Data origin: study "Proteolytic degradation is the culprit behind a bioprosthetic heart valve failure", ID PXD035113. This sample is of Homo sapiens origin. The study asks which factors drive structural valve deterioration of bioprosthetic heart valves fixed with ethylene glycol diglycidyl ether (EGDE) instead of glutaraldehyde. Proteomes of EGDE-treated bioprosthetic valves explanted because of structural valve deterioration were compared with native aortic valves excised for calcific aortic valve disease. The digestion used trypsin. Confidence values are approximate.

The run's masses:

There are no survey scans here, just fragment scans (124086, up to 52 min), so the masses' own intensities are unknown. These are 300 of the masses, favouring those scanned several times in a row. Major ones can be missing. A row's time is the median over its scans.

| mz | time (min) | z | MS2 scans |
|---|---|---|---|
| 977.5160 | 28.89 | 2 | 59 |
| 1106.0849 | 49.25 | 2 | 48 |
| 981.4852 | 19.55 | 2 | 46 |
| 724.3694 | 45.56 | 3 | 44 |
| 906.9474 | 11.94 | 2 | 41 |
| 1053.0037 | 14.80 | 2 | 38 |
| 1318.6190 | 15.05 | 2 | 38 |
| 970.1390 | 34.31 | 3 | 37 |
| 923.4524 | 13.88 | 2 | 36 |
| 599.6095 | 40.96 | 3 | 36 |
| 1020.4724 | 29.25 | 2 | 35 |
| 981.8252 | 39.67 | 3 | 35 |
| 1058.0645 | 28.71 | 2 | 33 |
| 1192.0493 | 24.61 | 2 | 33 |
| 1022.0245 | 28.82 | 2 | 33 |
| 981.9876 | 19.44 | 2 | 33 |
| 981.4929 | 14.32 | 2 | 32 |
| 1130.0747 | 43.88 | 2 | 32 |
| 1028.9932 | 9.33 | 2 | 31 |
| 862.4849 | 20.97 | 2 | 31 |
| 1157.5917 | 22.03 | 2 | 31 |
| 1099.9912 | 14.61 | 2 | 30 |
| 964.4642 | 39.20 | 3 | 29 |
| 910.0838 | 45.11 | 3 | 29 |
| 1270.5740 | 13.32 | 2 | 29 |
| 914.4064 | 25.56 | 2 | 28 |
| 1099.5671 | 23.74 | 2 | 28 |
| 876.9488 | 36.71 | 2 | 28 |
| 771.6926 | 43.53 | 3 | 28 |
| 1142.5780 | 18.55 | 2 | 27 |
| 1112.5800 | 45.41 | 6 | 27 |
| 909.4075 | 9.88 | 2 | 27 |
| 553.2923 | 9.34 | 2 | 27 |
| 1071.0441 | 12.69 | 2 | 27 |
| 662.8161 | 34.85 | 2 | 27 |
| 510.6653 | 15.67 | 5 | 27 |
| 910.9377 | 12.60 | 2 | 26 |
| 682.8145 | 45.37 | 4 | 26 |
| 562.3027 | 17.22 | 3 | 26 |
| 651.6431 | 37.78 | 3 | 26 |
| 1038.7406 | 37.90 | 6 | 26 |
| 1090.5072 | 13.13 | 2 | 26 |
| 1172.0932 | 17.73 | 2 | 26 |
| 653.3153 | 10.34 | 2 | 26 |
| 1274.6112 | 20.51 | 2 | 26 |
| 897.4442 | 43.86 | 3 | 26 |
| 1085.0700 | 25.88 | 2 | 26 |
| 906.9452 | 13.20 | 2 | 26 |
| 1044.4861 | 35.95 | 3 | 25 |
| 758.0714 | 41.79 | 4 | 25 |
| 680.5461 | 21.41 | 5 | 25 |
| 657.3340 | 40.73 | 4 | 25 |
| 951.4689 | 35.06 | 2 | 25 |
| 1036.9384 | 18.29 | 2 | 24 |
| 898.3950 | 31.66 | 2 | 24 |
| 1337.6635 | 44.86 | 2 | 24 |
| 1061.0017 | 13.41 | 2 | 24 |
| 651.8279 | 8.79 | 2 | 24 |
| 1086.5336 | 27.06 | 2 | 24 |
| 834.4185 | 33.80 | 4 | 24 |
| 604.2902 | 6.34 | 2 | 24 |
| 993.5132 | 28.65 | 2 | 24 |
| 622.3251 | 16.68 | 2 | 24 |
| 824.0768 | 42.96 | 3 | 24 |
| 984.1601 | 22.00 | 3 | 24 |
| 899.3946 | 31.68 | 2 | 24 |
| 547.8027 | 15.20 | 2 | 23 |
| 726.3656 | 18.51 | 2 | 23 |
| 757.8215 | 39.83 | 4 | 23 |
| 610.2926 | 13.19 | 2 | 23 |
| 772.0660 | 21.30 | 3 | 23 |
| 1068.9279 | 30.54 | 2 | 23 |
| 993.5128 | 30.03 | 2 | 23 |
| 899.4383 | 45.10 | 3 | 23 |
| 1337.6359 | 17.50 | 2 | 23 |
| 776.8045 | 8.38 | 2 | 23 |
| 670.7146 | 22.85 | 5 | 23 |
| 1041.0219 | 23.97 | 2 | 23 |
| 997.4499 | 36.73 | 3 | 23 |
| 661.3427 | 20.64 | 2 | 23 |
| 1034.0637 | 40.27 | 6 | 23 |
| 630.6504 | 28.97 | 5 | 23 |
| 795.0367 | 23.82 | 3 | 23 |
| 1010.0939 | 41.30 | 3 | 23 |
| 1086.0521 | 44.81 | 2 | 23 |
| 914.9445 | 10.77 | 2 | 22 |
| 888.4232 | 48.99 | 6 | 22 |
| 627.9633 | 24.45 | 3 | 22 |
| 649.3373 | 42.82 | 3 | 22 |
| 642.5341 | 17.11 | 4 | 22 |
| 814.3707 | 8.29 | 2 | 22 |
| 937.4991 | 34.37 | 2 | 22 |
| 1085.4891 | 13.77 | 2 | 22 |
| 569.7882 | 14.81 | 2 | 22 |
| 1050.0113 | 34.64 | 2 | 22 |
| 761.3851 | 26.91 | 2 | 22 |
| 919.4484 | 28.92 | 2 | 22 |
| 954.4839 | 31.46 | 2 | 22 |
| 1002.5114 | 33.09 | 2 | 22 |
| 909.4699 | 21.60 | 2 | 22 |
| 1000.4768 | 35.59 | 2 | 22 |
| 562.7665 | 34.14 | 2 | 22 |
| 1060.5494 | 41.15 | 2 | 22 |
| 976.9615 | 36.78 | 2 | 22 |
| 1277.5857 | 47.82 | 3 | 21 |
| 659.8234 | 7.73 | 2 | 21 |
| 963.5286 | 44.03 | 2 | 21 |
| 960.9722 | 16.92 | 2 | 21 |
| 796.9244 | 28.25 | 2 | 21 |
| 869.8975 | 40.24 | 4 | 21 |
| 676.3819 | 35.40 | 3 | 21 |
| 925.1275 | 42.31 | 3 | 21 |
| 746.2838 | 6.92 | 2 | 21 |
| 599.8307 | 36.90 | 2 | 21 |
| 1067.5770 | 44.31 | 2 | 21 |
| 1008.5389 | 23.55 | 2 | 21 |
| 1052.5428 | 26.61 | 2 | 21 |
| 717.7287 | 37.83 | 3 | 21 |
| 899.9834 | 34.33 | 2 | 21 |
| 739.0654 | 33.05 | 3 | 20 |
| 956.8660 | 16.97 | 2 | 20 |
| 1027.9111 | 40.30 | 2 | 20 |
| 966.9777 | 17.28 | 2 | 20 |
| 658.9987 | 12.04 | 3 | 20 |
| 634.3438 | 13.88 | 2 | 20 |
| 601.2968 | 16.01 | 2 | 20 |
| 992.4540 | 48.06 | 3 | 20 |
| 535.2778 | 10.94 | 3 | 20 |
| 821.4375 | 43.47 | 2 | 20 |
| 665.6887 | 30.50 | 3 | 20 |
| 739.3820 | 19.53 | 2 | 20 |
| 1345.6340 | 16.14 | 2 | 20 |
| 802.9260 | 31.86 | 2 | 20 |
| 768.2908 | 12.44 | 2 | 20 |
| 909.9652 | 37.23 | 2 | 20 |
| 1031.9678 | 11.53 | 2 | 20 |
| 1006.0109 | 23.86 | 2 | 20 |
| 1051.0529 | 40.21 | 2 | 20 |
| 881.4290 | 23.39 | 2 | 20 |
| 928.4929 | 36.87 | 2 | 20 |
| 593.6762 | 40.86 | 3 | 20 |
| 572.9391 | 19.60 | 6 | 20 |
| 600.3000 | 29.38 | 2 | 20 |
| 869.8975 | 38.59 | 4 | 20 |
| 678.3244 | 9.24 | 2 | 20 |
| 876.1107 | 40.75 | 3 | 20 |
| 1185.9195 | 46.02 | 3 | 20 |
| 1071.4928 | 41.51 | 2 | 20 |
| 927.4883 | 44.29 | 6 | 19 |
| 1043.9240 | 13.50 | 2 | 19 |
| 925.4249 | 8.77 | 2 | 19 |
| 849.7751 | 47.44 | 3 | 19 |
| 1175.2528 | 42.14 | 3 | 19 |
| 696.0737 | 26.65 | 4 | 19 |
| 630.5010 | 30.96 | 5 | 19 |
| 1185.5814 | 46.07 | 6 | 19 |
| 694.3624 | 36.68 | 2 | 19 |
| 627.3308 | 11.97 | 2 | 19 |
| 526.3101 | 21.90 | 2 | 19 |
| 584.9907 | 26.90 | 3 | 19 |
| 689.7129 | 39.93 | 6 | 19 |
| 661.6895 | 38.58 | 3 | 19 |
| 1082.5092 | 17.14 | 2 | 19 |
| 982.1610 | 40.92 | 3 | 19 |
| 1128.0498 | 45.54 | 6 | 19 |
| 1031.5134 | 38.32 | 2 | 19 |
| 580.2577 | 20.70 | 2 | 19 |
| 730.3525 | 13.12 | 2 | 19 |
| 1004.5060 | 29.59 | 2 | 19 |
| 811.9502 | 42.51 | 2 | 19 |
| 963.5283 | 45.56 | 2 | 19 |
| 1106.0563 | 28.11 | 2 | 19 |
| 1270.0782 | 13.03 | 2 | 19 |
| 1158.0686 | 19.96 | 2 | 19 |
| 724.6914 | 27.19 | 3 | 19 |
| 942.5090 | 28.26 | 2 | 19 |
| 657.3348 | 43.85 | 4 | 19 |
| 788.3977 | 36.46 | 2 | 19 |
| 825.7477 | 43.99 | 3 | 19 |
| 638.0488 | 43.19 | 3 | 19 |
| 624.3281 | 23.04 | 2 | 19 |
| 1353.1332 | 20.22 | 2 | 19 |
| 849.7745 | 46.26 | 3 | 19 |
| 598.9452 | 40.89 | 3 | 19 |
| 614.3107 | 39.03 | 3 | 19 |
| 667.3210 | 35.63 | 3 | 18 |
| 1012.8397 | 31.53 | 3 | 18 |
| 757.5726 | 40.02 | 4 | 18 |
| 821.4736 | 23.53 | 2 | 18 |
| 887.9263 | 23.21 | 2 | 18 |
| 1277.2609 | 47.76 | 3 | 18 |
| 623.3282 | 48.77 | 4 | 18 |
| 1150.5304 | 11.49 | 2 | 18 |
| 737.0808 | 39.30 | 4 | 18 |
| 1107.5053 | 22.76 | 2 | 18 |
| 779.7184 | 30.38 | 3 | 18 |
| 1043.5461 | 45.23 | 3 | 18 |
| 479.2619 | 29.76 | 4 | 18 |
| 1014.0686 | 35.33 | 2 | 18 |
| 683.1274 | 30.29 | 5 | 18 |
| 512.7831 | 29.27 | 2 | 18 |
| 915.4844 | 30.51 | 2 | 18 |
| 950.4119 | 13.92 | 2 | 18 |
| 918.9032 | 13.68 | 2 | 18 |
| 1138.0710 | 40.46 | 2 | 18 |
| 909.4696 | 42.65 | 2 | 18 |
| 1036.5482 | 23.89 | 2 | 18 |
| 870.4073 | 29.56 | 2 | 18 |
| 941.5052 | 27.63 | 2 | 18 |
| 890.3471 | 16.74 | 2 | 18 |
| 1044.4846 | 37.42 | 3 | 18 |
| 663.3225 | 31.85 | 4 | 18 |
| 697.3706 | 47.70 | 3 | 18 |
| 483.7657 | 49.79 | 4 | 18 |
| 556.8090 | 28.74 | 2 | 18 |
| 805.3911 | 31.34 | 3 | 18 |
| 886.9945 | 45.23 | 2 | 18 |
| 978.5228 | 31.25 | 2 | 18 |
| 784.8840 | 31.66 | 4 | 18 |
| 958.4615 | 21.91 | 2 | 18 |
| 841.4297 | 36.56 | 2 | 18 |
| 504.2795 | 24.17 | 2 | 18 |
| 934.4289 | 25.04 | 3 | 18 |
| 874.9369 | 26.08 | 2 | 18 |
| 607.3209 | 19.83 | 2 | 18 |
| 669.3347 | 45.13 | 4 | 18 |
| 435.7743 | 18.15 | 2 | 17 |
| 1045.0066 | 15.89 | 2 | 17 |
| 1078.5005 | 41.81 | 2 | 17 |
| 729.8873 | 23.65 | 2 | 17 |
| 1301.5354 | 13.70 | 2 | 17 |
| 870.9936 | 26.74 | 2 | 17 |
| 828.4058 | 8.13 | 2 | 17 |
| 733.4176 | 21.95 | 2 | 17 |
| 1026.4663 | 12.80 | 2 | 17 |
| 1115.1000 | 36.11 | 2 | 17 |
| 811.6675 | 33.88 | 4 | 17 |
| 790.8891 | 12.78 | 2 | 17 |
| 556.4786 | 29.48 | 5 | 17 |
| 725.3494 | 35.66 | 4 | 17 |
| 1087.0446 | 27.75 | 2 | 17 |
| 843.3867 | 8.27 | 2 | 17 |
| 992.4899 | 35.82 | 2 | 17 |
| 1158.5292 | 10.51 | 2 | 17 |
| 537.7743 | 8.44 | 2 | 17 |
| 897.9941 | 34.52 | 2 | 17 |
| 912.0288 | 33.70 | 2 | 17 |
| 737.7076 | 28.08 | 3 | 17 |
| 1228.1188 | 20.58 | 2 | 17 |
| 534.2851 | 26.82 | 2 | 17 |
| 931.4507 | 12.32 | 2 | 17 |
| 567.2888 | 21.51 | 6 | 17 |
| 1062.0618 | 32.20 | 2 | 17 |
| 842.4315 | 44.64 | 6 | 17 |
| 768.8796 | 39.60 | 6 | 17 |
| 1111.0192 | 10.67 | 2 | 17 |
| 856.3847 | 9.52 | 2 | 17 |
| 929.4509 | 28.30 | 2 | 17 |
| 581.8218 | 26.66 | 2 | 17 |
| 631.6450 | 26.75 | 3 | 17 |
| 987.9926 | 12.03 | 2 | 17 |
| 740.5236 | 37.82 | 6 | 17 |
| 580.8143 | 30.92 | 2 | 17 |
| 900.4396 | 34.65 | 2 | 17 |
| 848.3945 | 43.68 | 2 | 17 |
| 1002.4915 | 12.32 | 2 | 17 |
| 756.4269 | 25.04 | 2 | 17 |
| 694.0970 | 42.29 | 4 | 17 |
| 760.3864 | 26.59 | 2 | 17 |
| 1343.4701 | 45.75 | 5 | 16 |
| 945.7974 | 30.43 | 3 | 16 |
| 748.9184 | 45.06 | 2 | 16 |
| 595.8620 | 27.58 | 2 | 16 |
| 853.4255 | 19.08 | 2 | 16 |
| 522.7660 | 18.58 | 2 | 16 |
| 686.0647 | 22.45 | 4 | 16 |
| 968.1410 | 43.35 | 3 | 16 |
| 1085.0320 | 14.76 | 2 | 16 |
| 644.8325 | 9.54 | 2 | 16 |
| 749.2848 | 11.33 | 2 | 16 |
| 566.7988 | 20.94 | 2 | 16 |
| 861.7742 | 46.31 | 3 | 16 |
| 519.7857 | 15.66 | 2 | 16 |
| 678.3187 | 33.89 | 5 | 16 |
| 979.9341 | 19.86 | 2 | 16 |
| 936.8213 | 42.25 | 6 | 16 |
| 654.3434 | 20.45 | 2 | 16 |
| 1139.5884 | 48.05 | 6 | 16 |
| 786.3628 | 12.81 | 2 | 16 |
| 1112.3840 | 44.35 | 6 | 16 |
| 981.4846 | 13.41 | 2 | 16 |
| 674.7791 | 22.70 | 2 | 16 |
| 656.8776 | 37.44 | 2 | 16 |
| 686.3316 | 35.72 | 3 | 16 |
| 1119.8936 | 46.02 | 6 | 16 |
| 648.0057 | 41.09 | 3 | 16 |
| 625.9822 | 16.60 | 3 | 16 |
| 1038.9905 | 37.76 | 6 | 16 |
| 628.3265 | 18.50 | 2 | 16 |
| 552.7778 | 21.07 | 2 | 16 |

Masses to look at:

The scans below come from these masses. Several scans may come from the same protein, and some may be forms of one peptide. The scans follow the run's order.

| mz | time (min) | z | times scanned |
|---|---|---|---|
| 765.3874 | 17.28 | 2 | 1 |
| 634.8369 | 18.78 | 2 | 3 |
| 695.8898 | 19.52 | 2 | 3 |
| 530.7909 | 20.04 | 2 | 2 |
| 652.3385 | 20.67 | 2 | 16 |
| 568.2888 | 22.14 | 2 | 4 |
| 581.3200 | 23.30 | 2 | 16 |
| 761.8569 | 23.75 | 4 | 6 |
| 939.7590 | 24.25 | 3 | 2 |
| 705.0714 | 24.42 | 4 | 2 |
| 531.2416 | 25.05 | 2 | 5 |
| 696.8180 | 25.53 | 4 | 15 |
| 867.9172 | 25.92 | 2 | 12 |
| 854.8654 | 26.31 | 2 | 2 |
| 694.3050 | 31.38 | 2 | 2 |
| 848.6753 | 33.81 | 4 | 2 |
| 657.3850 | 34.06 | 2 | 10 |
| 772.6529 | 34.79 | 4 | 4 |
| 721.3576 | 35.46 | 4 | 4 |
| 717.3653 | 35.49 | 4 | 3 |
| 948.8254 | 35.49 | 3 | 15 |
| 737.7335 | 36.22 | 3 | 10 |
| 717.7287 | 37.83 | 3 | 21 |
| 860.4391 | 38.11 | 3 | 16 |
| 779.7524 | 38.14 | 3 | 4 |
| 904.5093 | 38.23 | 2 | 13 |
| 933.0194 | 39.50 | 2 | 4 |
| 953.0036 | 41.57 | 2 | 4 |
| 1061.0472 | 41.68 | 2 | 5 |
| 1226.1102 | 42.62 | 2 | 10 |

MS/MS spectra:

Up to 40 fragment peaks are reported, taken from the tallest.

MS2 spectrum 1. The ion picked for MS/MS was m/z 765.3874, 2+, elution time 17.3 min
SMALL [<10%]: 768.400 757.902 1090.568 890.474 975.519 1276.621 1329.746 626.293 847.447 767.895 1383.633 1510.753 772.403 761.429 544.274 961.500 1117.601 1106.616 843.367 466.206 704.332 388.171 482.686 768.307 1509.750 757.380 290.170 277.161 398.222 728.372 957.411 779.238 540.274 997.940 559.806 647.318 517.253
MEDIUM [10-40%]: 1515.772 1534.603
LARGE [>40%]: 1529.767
ID: [-18.0106]-EATEAAKC[+57.0215]NLLAEK
Confidence: 35%
Also possible: something else (prob. 65%)
Labelled peaks: 847.447 y7; 975.519 y8; 1117.601 y10; 843.367 b8; 957.411 b9; 1383.633 b13; 1529.767 p

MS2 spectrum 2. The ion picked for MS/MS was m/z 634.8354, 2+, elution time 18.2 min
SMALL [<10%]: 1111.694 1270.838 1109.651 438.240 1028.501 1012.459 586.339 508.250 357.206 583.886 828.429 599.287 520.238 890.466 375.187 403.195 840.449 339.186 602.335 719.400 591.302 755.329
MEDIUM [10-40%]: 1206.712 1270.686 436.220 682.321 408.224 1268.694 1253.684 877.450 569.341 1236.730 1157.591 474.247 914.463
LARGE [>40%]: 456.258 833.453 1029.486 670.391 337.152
ID: [-18.0106]-EPQVYTLPPSR
Confidence: 75%
Also possible: something else (prob. 25%)
Labelled peaks: 456.258 y4; 569.341 y5; 670.391 y6; 833.453 y7; 337.152 b3; 436.220 b4; 599.287 b5; 408.224 y7-H2O^2; 682.321 b6-H2O

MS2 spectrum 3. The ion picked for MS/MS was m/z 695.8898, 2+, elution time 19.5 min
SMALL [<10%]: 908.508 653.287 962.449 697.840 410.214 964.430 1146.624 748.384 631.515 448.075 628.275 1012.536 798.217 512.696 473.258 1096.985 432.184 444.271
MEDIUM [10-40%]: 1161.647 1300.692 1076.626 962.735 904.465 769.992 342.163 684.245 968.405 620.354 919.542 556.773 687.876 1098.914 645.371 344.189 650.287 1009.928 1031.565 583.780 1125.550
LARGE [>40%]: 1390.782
ID: TKNQVSLTC[+57.0215]LVK
Confidence: 90%
Labelled peaks: 620.354 y5; 919.542 y8; 1161.647 y10; 645.371 y11^2

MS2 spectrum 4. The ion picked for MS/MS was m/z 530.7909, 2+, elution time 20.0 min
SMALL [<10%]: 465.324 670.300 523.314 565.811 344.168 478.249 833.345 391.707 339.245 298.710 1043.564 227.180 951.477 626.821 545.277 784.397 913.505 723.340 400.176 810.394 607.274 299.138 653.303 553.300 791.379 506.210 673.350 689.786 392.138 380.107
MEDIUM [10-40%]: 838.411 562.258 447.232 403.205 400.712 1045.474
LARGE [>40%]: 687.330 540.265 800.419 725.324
ID: unknown

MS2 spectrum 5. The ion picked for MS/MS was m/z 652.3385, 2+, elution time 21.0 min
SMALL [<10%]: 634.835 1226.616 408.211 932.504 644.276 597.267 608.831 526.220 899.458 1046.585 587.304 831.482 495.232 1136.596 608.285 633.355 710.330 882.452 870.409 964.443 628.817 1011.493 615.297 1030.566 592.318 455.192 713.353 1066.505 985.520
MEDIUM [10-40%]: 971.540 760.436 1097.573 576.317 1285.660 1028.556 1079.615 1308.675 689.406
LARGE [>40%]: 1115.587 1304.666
ID: STSGGT[-18.0106]AALGC[+57.0215]LVK
Confidence: 85%
Also possible: something else (prob. 15%)
Labelled peaks: 576.317 y5; 689.406 y6; 760.436 y7; 831.482 y8; 971.540 y10; 1028.556 y11; 1115.587 y12; 608.831 y13^2; 1097.573 y12-H2O; 455.192 b6-H2O; 526.220 b7-H2O; 597.267 b8-H2O

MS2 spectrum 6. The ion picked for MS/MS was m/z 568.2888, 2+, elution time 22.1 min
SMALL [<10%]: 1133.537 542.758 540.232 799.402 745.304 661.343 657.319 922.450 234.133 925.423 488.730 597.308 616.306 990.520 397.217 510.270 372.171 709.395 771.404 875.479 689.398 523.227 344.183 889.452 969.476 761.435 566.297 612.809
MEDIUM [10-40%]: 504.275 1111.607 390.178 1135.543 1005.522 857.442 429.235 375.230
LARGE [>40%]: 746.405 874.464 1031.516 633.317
ID: NFQLEEISR
Confidence: 99%
Labelled peaks: 375.230 y3; 504.275 y4; 633.317 y5; 746.405 y6; 874.464 y7; 390.178 b3; 857.442 y7-NH3; 372.171 b3-H2O

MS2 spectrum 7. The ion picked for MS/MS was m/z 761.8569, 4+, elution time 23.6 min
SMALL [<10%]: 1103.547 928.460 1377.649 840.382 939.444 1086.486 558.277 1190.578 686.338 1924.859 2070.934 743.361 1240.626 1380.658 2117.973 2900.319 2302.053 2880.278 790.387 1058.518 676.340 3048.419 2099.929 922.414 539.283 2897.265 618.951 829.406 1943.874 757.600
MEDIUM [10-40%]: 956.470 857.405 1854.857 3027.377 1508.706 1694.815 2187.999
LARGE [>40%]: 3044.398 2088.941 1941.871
ID: SRWQQGNVFSC[+57.0215]SVMHEALHNHYTQK
Confidence: 99%
Labelled peaks: 539.283 y4; 676.340 y5; 790.387 y6; 1240.626 y10; 1377.649 y11; 1508.706 y12; 1694.815 y14; 1854.857 y15; 618.951 y15^3; 1941.871 y16; 2088.941 y17; 2187.999 y18; 2302.053 y19; 558.277 b4; 686.338 b5; 743.361 b6; 857.405 b7; 956.470 b8; 1103.547 b9; 1190.578 b10; 2117.973 b18; 1924.859 y16-NH3; 2070.934 y17-H2O; 840.382 b7-NH3; 939.444 b8-NH3; 2099.929 b18-H2O; 2880.278 b24-H2O; 829.406 a7; 757.600 p-NH3^4; 3044.398 p

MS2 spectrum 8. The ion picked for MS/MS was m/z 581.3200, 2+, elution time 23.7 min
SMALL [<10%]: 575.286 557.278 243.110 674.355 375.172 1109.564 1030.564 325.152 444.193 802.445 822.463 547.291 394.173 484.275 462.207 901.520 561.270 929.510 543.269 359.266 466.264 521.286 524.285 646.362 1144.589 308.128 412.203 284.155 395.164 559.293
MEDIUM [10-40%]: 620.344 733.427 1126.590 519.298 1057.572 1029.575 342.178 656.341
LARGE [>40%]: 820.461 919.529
ID: NQVSLTC[+57.0215]LVK
Confidence: 99%
Labelled peaks: 359.266 y3; 519.298 y4; 620.344 y5; 733.427 y6; 820.461 y7; 919.529 y8; 243.110 b2; 342.178 b3; 802.445 y7-H2O; 901.520 y8-H2O; 1029.575 y9-H2O; 1030.564 y9-NH3; 325.152 b3-NH3; 524.285 b5-H2O; 375.172 internal-LTC[+57.0215]

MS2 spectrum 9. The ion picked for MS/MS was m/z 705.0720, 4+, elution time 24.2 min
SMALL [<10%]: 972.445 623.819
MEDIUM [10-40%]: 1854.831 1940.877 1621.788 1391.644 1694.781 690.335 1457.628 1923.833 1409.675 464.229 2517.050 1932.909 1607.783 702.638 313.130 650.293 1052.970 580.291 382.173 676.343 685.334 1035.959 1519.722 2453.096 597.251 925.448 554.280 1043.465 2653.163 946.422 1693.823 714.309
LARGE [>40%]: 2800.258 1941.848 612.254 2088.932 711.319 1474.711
ID: WQQGNVFSC[+57.0215]SVM[+15.9949]HEALHNHYTQK
Confidence: 30%
Also possible: something else (prob. 70%)
Labelled peaks: 676.343 y5; 464.229 y7^2; 1052.970 y17^2; 597.251 b5-NH3; 2653.163 b22-H2O

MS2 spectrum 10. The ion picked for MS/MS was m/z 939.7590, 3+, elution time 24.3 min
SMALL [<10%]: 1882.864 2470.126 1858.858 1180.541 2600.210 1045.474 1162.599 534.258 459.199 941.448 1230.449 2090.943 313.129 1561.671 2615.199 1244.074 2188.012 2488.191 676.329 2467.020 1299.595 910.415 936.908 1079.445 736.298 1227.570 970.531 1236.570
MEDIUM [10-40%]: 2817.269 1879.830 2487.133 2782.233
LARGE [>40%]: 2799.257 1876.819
ID: W[+15.9949]QQGNVFSC[+57.0215]SVMHEALHNHYTQK
Confidence: 40%
Also possible: something else (prob. 60%)
Labelled peaks: 2188.012 y18; 2487.133 y21; 1244.074 y21^2; 2615.199 y22; 459.199 b3; 910.415 y7-NH3; 2470.126 y21-NH3; 1299.595 y22-NH3^2; 313.129 b2-H2O; 936.908 b16-H2O^2; 2817.269 p

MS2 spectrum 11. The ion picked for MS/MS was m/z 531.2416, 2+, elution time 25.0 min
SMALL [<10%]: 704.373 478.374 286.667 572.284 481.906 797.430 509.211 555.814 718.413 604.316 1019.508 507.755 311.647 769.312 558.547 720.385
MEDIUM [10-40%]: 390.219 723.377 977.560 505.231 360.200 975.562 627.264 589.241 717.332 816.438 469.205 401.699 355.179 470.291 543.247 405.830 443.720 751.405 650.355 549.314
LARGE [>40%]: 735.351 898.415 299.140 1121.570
ID: YYMDVWGK
Confidence: 98%
Labelled peaks: 390.219 y3; 604.316 y5; 735.351 y6; 898.415 y7; 717.332 y6-H2O; 299.140 a2

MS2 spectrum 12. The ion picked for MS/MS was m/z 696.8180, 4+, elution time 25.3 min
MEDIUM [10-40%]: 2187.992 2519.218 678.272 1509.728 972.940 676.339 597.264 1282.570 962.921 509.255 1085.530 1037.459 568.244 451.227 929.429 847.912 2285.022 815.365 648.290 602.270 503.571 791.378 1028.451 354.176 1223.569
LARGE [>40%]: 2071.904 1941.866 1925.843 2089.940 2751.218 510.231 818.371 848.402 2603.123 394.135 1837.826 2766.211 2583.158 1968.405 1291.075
ID: unidentified

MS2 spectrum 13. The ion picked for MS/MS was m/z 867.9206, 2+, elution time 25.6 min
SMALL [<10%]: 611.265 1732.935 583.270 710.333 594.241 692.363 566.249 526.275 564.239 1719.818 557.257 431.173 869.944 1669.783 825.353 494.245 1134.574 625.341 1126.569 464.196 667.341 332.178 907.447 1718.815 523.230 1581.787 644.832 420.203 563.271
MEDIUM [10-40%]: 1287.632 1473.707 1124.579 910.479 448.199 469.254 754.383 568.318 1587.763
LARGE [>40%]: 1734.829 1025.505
ID: FNWYVDGVEVH[+57.0215]NAK
Confidence: 45%
Also possible: FNWYVDGVE[+57.0215]VHNAK (prob. 25%); something else (prob. 30%)
Positional isomers that this scan does not fully resolve.
Labelled peaks for the leading candidate: 526.275 y4; 625.341 y5; 754.383 y6; 910.479 y8; 1025.505 y9; 1124.579 y10; 1287.632 y11; 1473.707 y12; 1587.763 y13; 448.199 b3; 611.265 b4; 710.333 b5; 825.353 b6; 431.173 b3-NH3; 594.241 b4-NH3; 420.203 a3; 583.270 a4; 1734.829 p; 464.196 internal-NWY

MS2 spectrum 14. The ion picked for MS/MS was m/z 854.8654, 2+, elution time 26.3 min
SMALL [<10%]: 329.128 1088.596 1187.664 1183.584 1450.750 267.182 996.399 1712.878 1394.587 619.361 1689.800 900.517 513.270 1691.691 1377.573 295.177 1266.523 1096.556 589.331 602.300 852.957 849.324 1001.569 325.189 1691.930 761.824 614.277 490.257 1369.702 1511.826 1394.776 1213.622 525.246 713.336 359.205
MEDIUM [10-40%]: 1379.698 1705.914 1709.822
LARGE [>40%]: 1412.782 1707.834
ID: WQQGNVFSC[+57.0215]SVMHE
Confidence: 90%
Labelled peaks: 849.324 y7; 996.399 y8; 1266.523 y11; 1394.587 y12; 761.824 y13^2; 614.277 b5; 713.336 b6; 1377.573 y12-NH3

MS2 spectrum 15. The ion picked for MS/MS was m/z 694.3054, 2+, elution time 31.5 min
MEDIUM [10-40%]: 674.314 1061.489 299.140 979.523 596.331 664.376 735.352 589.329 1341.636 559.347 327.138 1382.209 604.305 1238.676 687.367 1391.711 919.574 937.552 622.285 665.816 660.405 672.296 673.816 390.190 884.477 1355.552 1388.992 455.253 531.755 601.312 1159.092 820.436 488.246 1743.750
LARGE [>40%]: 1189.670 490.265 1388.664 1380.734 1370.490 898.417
Compared with scan 11, the neutral mass is about 326.13 Da heavier. Recurring here: that scan's y5, y6 and y7.
ID: YYYYMDVWGK
Confidence: 85%
Also possible: something else (prob. 15%)
Labelled peaks: 604.305 y5; 735.352 y6; 898.417 y7; 1061.489 y8; 327.138 b2; 299.140 a2

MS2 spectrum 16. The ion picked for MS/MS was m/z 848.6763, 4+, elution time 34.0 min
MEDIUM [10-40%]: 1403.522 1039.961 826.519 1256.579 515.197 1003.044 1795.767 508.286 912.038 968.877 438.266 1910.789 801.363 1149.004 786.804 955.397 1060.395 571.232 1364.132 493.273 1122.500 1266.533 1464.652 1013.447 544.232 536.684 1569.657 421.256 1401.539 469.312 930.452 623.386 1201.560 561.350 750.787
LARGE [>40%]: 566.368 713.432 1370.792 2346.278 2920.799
ID: SC[+57.0215]DKTH[+57.0215]TC[+57.0215]PPC[+57.0215]PAPELLGGPSVFLFPPKPK
Confidence: 15%
Also possible: SC[+57.0215]DK[+57.0215]THTC[+57.0215]PPC[+57.0215]PAPELLGGPSVFLFPPKPK (prob. 10%); SC[+57.0215]D[+57.0215]KTHTC[+57.0215]PPC[+57.0215]PAPELLGGPSVFLFPPKPK (prob. 5%); something else (prob. 70%)
Positional isomers that this scan does not fully resolve.
Labelled peaks for the leading candidate: 469.312 y4; 566.368 y5; 713.432 y6; 826.519 y7; 1370.792 y13; 912.038 y17^2; 1401.539 b11; 1039.961 b18^2; 515.197 b8-H2O^2

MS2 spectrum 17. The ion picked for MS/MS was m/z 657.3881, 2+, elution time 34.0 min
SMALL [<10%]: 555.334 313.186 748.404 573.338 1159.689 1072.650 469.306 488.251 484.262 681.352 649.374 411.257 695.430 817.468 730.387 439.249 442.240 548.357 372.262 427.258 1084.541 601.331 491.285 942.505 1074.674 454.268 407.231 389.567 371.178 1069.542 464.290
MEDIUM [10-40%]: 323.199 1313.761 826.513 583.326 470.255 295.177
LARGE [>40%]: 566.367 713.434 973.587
ID: GPSVFLFPPKPK
Confidence: 50%
Also possible: GPSVFIFPPKPK (prob. 50%)
These differ only by I and L, which have the same mass.
Labelled peaks for the leading candidate: 372.262 y3; 469.306 y4; 566.367 y5; 713.434 y6; 826.513 y7; 973.587 y8; 1072.650 y9; 1159.689 y10; 488.251 b5; 601.331 b6; 748.404 b7; 942.505 b9; 583.326 b6-H2O; 730.387 b7-H2O; 573.338 a6; 1313.761 p

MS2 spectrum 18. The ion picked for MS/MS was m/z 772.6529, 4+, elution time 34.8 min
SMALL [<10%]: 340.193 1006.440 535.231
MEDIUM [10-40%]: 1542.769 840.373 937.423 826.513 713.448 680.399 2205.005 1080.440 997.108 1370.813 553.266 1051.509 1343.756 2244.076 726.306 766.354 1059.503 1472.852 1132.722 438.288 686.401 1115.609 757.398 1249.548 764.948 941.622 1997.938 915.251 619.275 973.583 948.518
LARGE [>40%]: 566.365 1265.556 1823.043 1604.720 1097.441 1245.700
ID: DKTHTC[+57.0215]PPC[+57.0215]PAPELLGGPSVFLFPPKPK
Confidence: 90%
Labelled peaks: 566.365 y5; 713.448 y6; 826.513 y7; 973.583 y8; 1823.043 y17; 840.373 b7; 937.423 b8; 1097.441 b9; 1265.556 b11; 1604.720 b14; 1115.609 y21-H2O^2; 1080.440 b9-NH3; 1997.938 b19-H2O; 2244.076 b21-H2O

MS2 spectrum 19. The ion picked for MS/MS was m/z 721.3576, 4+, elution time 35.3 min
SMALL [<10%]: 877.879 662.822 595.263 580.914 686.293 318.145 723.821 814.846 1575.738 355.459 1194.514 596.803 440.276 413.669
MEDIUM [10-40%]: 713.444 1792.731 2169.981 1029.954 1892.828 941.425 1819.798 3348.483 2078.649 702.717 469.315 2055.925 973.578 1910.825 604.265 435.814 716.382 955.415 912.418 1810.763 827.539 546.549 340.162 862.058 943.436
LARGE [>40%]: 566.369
ID: THTC[+57.0215]PPC[+57.0215]PAPELLGGPSVFLFPPKPK with a calcium ion in place of two protons (+37.947 Da) (unlocalised)
Confidence: 40%
Also possible: something else (prob. 60%)
Labelled peaks: 469.315 y4; 566.369 y5; 713.444 y6; 973.578 y8; 340.162 b3; 1810.763 b17; 955.415 b18^2; 2169.981 b20; 1792.731 b17-H2O

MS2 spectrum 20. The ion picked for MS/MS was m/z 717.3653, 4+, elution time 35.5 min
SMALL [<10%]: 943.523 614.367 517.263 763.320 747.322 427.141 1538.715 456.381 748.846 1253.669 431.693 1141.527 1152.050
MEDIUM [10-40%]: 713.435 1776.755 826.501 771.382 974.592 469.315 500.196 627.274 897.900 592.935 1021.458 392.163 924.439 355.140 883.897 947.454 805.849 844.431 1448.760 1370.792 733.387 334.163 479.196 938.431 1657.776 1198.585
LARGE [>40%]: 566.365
ID: THTC[+57.0215]PPC[+57.0215]PAPELLGGPSVFLFPPKPK and a sodium ion in place of a proton (+21.982 Da), position not fixed by the fragments
Confidence: 40%
Also possible: something else (prob. 60%)
Labelled peaks: 469.315 y4; 566.365 y5; 713.435 y6; 1370.792 y13; 500.196 b4; 748.846 b13^2; 805.849 b15^2; 897.900 b17^2; 1776.755 b17-H2O; 938.431 b18-H2O^2

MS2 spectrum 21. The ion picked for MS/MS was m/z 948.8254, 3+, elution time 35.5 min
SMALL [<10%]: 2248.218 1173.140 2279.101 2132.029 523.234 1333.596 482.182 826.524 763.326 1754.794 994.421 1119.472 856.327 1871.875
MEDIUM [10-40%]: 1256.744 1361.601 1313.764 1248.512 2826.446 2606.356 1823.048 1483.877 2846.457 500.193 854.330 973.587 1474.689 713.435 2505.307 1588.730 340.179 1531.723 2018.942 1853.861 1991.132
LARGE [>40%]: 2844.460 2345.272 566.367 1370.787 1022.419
Compared with scan 18, this peptide measures about 243.13 Da lighter. Recurring here: that scan's y5, y6, y7, y8 and y17. Moved by the same mass: that scan's b9 to 854.330 (b7 here), b11 to 1022.419 (b9 here), b14 to 1361.601 (b12 here).
ID: THTC[+57.0215]PPC[+57.0215]PAPELLGGPSVFLFPPKPK
Confidence: 99%
Labelled peaks: 566.367 y5; 713.435 y6; 826.524 y7; 973.587 y8; 1256.744 y11; 1313.764 y12; 1370.787 y13; 1483.877 y14; 1823.048 y17; 1991.132 y19; 2248.218 y21; 2345.272 y22; 1173.140 y22^2; 2505.307 y23; 2606.356 y24; 500.193 b4; 854.330 b7; 1022.419 b9; 1119.472 b10; 1248.512 b11; 1361.601 b12; 1474.689 b13; 1588.730 b15; 1871.875 b18; 2018.942 b19; 2132.029 b20; 2279.101 b21; 482.182 b4-H2O; 1754.794 b17-H2O; 1853.861 b18-H2O; 994.421 a9; 1333.596 a12; 2844.460 p; 523.234 internal-PPC[+57.0215]PA

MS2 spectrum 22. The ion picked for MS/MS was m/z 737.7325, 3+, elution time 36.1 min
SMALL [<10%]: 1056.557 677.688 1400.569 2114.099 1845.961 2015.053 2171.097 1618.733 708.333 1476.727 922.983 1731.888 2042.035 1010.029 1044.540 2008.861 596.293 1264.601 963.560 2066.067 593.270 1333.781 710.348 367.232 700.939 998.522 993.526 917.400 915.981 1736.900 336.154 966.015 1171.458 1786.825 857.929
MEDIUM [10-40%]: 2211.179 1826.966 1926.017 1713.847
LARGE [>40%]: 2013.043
ID: none found

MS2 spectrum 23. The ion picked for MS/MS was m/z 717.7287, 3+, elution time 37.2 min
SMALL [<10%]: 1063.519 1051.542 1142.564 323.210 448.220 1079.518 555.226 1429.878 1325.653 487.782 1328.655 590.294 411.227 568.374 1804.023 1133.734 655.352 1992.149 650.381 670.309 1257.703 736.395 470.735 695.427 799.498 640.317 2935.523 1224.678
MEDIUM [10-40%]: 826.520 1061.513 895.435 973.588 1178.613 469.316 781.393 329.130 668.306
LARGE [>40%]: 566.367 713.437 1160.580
Against scan 21, this peptide measures about 693.29 Da lighter. Recurring here: that scan's y5, y6, y7 and y8. Shifted by that mass: that scan's b9 to 329.130 (b3 here), b11 to 555.226 (b5 here), b12 to 668.306 (b6 here), b13 to 781.393 (b7 here), b15 to 895.435 (b9 here).
ID: C[+57.0215]PAPELLGGPSVFLFPPKPK
Confidence: 98%
Labelled peaks: 469.316 y4; 566.367 y5; 713.437 y6; 826.520 y7; 973.588 y8; 329.130 b3; 555.226 b5; 668.306 b6; 781.393 b7; 895.435 b9; 1079.518 b11; 1325.653 b13; 1061.513 b11-H2O; 1160.580 b12-H2O; 640.317 a6; 323.210 internal-PPK; 411.227 internal-APEL

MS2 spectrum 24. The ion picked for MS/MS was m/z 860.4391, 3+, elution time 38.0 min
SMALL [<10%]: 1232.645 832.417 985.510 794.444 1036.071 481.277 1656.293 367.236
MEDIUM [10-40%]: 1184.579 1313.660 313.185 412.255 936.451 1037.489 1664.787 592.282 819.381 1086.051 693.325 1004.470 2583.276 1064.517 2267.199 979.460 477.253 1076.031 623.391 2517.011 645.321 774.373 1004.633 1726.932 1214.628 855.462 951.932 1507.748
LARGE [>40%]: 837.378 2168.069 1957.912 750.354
ID: AQLVPLPPSTYVEFTVSGTDC[+57.0215]VAK
Confidence: 90%
Labelled peaks: 477.253 y4; 592.282 y5; 693.325 y6; 750.354 y7; 837.378 y8; 936.451 y9; 1037.489 y10; 1184.579 y11; 1957.912 y18; 979.460 y18^2; 2168.069 y20; 313.185 b3; 412.255 b4; 819.381 y8-H2O; 1076.031 y20-NH3^2; 645.321 internal-PPSTYV

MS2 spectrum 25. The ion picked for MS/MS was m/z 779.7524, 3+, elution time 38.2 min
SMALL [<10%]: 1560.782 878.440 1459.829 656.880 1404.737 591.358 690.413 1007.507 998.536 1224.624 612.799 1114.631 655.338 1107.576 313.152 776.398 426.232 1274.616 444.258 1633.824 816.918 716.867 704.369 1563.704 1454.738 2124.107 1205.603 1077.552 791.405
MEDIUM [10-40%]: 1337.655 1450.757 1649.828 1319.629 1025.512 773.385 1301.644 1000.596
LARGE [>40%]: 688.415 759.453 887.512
ID: ITYYHLSFPTNIQAPAVVFR
Confidence: 90%
Labelled peaks: 591.358 y5; 688.415 y6; 759.453 y7; 887.512 y8; 444.258 y8^2; 1000.596 y9; 1114.631 y10; 656.880 y12^2; 1459.829 y13; 791.405 b6; 878.440 b7; 1025.512 b8; 1337.655 b11; 1450.757 b12; 1649.828 b14; 773.385 b6-H2O; 1007.507 b8-H2O; 1205.603 b10-H2O; 1319.629 b11-H2O; 716.867 b12-H2O^2; 1560.782 b13-H2O; 816.918 b14-NH3^2; 313.152 internal-PTN; 426.232 internal-PTNI

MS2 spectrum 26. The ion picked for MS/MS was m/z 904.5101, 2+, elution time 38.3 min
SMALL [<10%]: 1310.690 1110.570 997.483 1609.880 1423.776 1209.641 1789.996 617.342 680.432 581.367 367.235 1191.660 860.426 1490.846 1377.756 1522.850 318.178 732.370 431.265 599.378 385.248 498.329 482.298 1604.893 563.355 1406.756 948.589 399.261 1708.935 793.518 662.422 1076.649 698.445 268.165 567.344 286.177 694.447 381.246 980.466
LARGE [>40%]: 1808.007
ID: VVSVLTVLHQDWLNGK
Confidence: 99%
Labelled peaks: 318.178 y3; 431.265 y4; 617.342 y5; 732.370 y6; 860.426 y7; 997.483 y8; 1110.570 y9; 1209.641 y10; 1310.690 y11; 1423.776 y12; 1522.850 y13; 1609.880 y14; 1708.935 y15; 286.177 b3; 385.248 b4; 498.329 b5; 599.378 b6; 698.445 b7; 948.589 b9; 1076.649 b10; 1377.756 b12; 1490.846 b13; 1604.893 b14; 980.466 y8-NH3; 1406.756 y12-NH3; 268.165 b3-H2O; 367.235 b4-H2O; 581.367 b6-H2O; 680.432 b7-H2O; 793.518 b8-H2O; 1808.007 p; 399.261 internal-VSVL

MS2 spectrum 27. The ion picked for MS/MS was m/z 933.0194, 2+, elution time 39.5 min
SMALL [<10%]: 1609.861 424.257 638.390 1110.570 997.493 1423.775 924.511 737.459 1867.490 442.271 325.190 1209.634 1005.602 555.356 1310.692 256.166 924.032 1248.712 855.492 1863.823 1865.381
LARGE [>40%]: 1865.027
Relative to scan 26, this peptide measures about 57.02 Da heavier. Recurring here: scan 26's y8, y9, y10, y11, y12 and y14. Moved by the same mass: that scan's b4 to 442.271, b5 to 555.356, b9 to 1005.602.
ID: [+57.0215]-VVSVLTVLHQDWLNGK
Confidence: 70%
Also possible: something else (prob. 30%)
Labelled peaks: 997.493 y8; 1110.570 y9; 1209.634 y10; 1310.692 y11; 1423.775 y12; 1609.861 y14; 256.166 b2; 442.271 b4; 555.356 b5; 1005.602 b9; 1248.712 b11; 325.190 b3-H2O; 424.257 b4-H2O; 638.390 b6-H2O; 737.459 b7-H2O; 924.511 p-NH3^2; 1865.027 p

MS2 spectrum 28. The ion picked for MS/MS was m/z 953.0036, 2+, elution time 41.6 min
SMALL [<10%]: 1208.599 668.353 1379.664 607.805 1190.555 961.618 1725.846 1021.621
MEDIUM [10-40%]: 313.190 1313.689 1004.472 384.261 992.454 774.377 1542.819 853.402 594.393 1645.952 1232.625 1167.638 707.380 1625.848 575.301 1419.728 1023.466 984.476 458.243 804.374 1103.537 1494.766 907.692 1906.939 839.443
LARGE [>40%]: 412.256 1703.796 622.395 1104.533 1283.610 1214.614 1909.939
Relative to scan 24, this peptide measures about 674.30 Da lighter. Shared peaks include that scan's b3 and b4. Shifted by that mass: scan 24's y18 to 1283.610 (y12 here).
ID: AQLVPLPPSTYVEFTVSG
Confidence: 90%
Labelled peaks: 1283.610 y12; 313.190 b3; 412.256 b4; 622.395 b6; 1167.638 b11; 1542.819 b14; 984.476 y9-H2O; 1625.848 b15-H2O; 384.261 a4; 594.393 a6

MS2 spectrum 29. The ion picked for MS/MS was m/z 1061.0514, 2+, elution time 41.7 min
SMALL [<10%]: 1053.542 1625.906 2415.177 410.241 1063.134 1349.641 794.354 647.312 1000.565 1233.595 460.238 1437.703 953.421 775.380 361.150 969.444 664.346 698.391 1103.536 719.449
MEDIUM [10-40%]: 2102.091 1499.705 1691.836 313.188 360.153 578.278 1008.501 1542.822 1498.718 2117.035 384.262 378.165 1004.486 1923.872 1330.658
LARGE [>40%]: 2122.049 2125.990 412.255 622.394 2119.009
Compared with scan 28, this peptide measures about 216.10 Da heavier. Shared peaks include that scan's b3, b4, b6 and b14. Shifted by that mass: that scan's y12 to 1499.705 (y14 here).
ID: AQLVPLPPSTYVEFTVSGTD
Confidence: 70%
Also possible: something else (prob. 30%)
Labelled peaks: 1499.705 y14; 313.188 b3; 412.255 b4; 622.394 b6; 719.449 b7; 1542.822 b14; 1691.836 y16-H2O; 384.262 a4; 378.165 internal-EFT

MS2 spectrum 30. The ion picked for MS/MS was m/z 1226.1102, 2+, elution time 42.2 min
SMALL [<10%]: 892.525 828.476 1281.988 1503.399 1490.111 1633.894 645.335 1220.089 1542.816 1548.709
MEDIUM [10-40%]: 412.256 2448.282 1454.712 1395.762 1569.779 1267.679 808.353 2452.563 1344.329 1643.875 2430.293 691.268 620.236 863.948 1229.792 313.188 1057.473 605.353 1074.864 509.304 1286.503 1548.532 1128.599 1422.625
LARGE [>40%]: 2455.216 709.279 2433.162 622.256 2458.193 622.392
Compared with scan 24, this peptide measures about 128.09 Da lighter. The peaks in common include that scan's b3 and b4. Moved by the same mass: that scan's y7 to 622.256 (y6 here), y8 to 709.279 (y7 here), y9 to 808.353 (y8 here).
ID: AQLVPLPPSTYVEFTVSGTDC[+57.0215]VA
Confidence: 90%
Labelled peaks: 622.256 y6; 709.279 y7; 808.353 y8; 1548.709 y14; 313.188 b3; 412.256 b4; 509.304 b5; 622.392 b6; 1395.762 b13; 1542.816 b14; 1643.875 b15; 691.268 y7-H2O

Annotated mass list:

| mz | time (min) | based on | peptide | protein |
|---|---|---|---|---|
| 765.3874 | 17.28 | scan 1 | [-18.0106]-EATEAAKC[+57.0215]NLLAEK (only a guess) | AHSG, if the peptide is right |
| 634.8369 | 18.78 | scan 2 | [-18.0106]-EPQVYTLPPSR (uncertain) | Immunoglobulin gamma-1 heavy chain (P0DOX5) (or a close relative), if the peptide is right |
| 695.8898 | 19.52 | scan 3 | TKNQVSLTC[+57.0215]LVK | Immunoglobulin gamma-1 heavy chain (P0DOX5) (or a close relative) |
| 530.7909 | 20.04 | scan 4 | unknown | - |
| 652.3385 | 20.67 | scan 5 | STSGGT[-18.0106]AALGC[+57.0215]LVK | Immunoglobulin gamma-1 heavy chain (P0DOX5) (or a close relative) |
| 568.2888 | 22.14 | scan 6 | NFQLEEISR | AHSG |
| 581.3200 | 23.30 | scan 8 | NQVSLTC[+57.0215]LVK | Immunoglobulin gamma-1 heavy chain (P0DOX5) (or a close relative) |
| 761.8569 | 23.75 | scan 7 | SRWQQGNVFSC[+57.0215]SVMHEALHNHYTQK | Immunoglobulin gamma-1 heavy chain (P0DOX5) (or a close relative) |
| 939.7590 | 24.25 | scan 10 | W[+15.9949]QQGNVFSC[+57.0215]SVMHEALHNHYTQK (only a guess) | Immunoglobulin gamma-1 heavy chain (P0DOX5) (or a close relative), if the peptide is right |
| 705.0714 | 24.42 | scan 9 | WQQGNVFSC[+57.0215]SVM[+15.9949]HEALHNHYTQK (only a guess) | Immunoglobulin gamma-1 heavy chain (P0DOX5) (or a close relative), if the peptide is right |
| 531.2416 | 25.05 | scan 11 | YYMDVWGK | Immunoglobulin mu heavy chain (P0DOX6) |
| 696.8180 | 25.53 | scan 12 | unknown | - |
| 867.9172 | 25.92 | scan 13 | FNWYVDGVEVH[+57.0215]NAK (only a guess) | Immunoglobulin gamma-1 heavy chain (P0DOX5) (or a close relative), if the peptide is right |
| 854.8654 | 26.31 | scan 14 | WQQGNVFSC[+57.0215]SVMHE | Immunoglobulin gamma-1 heavy chain (P0DOX5) (or a close relative) |
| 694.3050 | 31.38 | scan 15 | YYYYMDVWGK | Immunoglobulin mu heavy chain (P0DOX6) |
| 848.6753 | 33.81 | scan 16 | SC[+57.0215]DKTH[+57.0215]TC[+57.0215]PPC[+57.0215]PAPELLGGPSVFLFPPKPK (only a guess) | Immunoglobulin gamma-1 heavy chain (P0DOX5) (or a close relative), if the peptide is right |
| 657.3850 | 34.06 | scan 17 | GPSVFLFPPKPK (I or L uncertain) | Immunoglobulin gamma-1 heavy chain (P0DOX5) (or a close relative) |
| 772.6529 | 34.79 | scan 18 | DKTHTC[+57.0215]PPC[+57.0215]PAPELLGGPSVFLFPPKPK | Immunoglobulin gamma-1 heavy chain (P0DOX5) (or a close relative) |
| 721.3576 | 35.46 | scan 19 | THTC[+57.0215]PPC[+57.0215]PAPELLGGPSVFLFPPKPK plus a calcium ion in place of two protons (+37.947 Da), site not determined (only a guess) | Immunoglobulin gamma-1 heavy chain (P0DOX5) (or a close relative), if the peptide is right |
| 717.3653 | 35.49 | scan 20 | THTC[+57.0215]PPC[+57.0215]PAPELLGGPSVFLFPPKPK, carrying a sodium ion in place of a proton (+21.982 Da) at an undetermined site (only a guess) | Immunoglobulin gamma-1 heavy chain (P0DOX5) (or a close relative), if the peptide is right |
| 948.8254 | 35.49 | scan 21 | THTC[+57.0215]PPC[+57.0215]PAPELLGGPSVFLFPPKPK | Immunoglobulin gamma-1 heavy chain (P0DOX5) (or a close relative) |
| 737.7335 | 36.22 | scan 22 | unknown | - |
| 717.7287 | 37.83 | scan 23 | C[+57.0215]PAPELLGGPSVFLFPPKPK | Immunoglobulin gamma-1 heavy chain (P0DOX5) (or a close relative) |
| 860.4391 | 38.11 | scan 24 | AQLVPLPPSTYVEFTVSGTDC[+57.0215]VAK | AHSG |
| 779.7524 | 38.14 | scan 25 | ITYYHLSFPTNIQAPAVVFR | FBLN1 |
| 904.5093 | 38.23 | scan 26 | VVSVLTVLHQDWLNGK | Immunoglobulin gamma-1 heavy chain (P0DOX5) (or a close relative) |
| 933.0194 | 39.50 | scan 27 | [+57.0215]-VVSVLTVLHQDWLNGK (uncertain) | Immunoglobulin gamma-1 heavy chain (P0DOX5) (or a close relative), if the peptide is right |
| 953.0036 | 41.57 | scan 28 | AQLVPLPPSTYVEFTVSG | AHSG |
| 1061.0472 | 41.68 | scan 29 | AQLVPLPPSTYVEFTVSGTD (uncertain) | AHSG, if the peptide is right |
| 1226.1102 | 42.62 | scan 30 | AQLVPLPPSTYVEFTVSGTDC[+57.0215]VA | AHSG |

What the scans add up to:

- Scans 3, 5, 7, 8, 14, 17, 18, 21, 23 and 26: 10 peptides of Immunoglobulin gamma-1 heavy chain (P0DOX5). These scans cover residues 136-149, 223-250, 304-319, 361-372 and 417-441 of its 449 residues. Each could also come from a close relative. Scans 2, 9, 10, 13, 16, 19, 20 and 27 may belong here too.
- Scans 6, 24, 28 and 30: 4 peptides of Alpha-2-HS-glycoprotein (AHSG, P02765). These scans cover residues 179-211 of its 367 residues. Scans 1 and 29 may belong here too.
- Scans 11 and 15: 2 peptides of Immunoglobulin mu heavy chain (P0DOX6). These scans cover residues 109-118 of its 576 residues.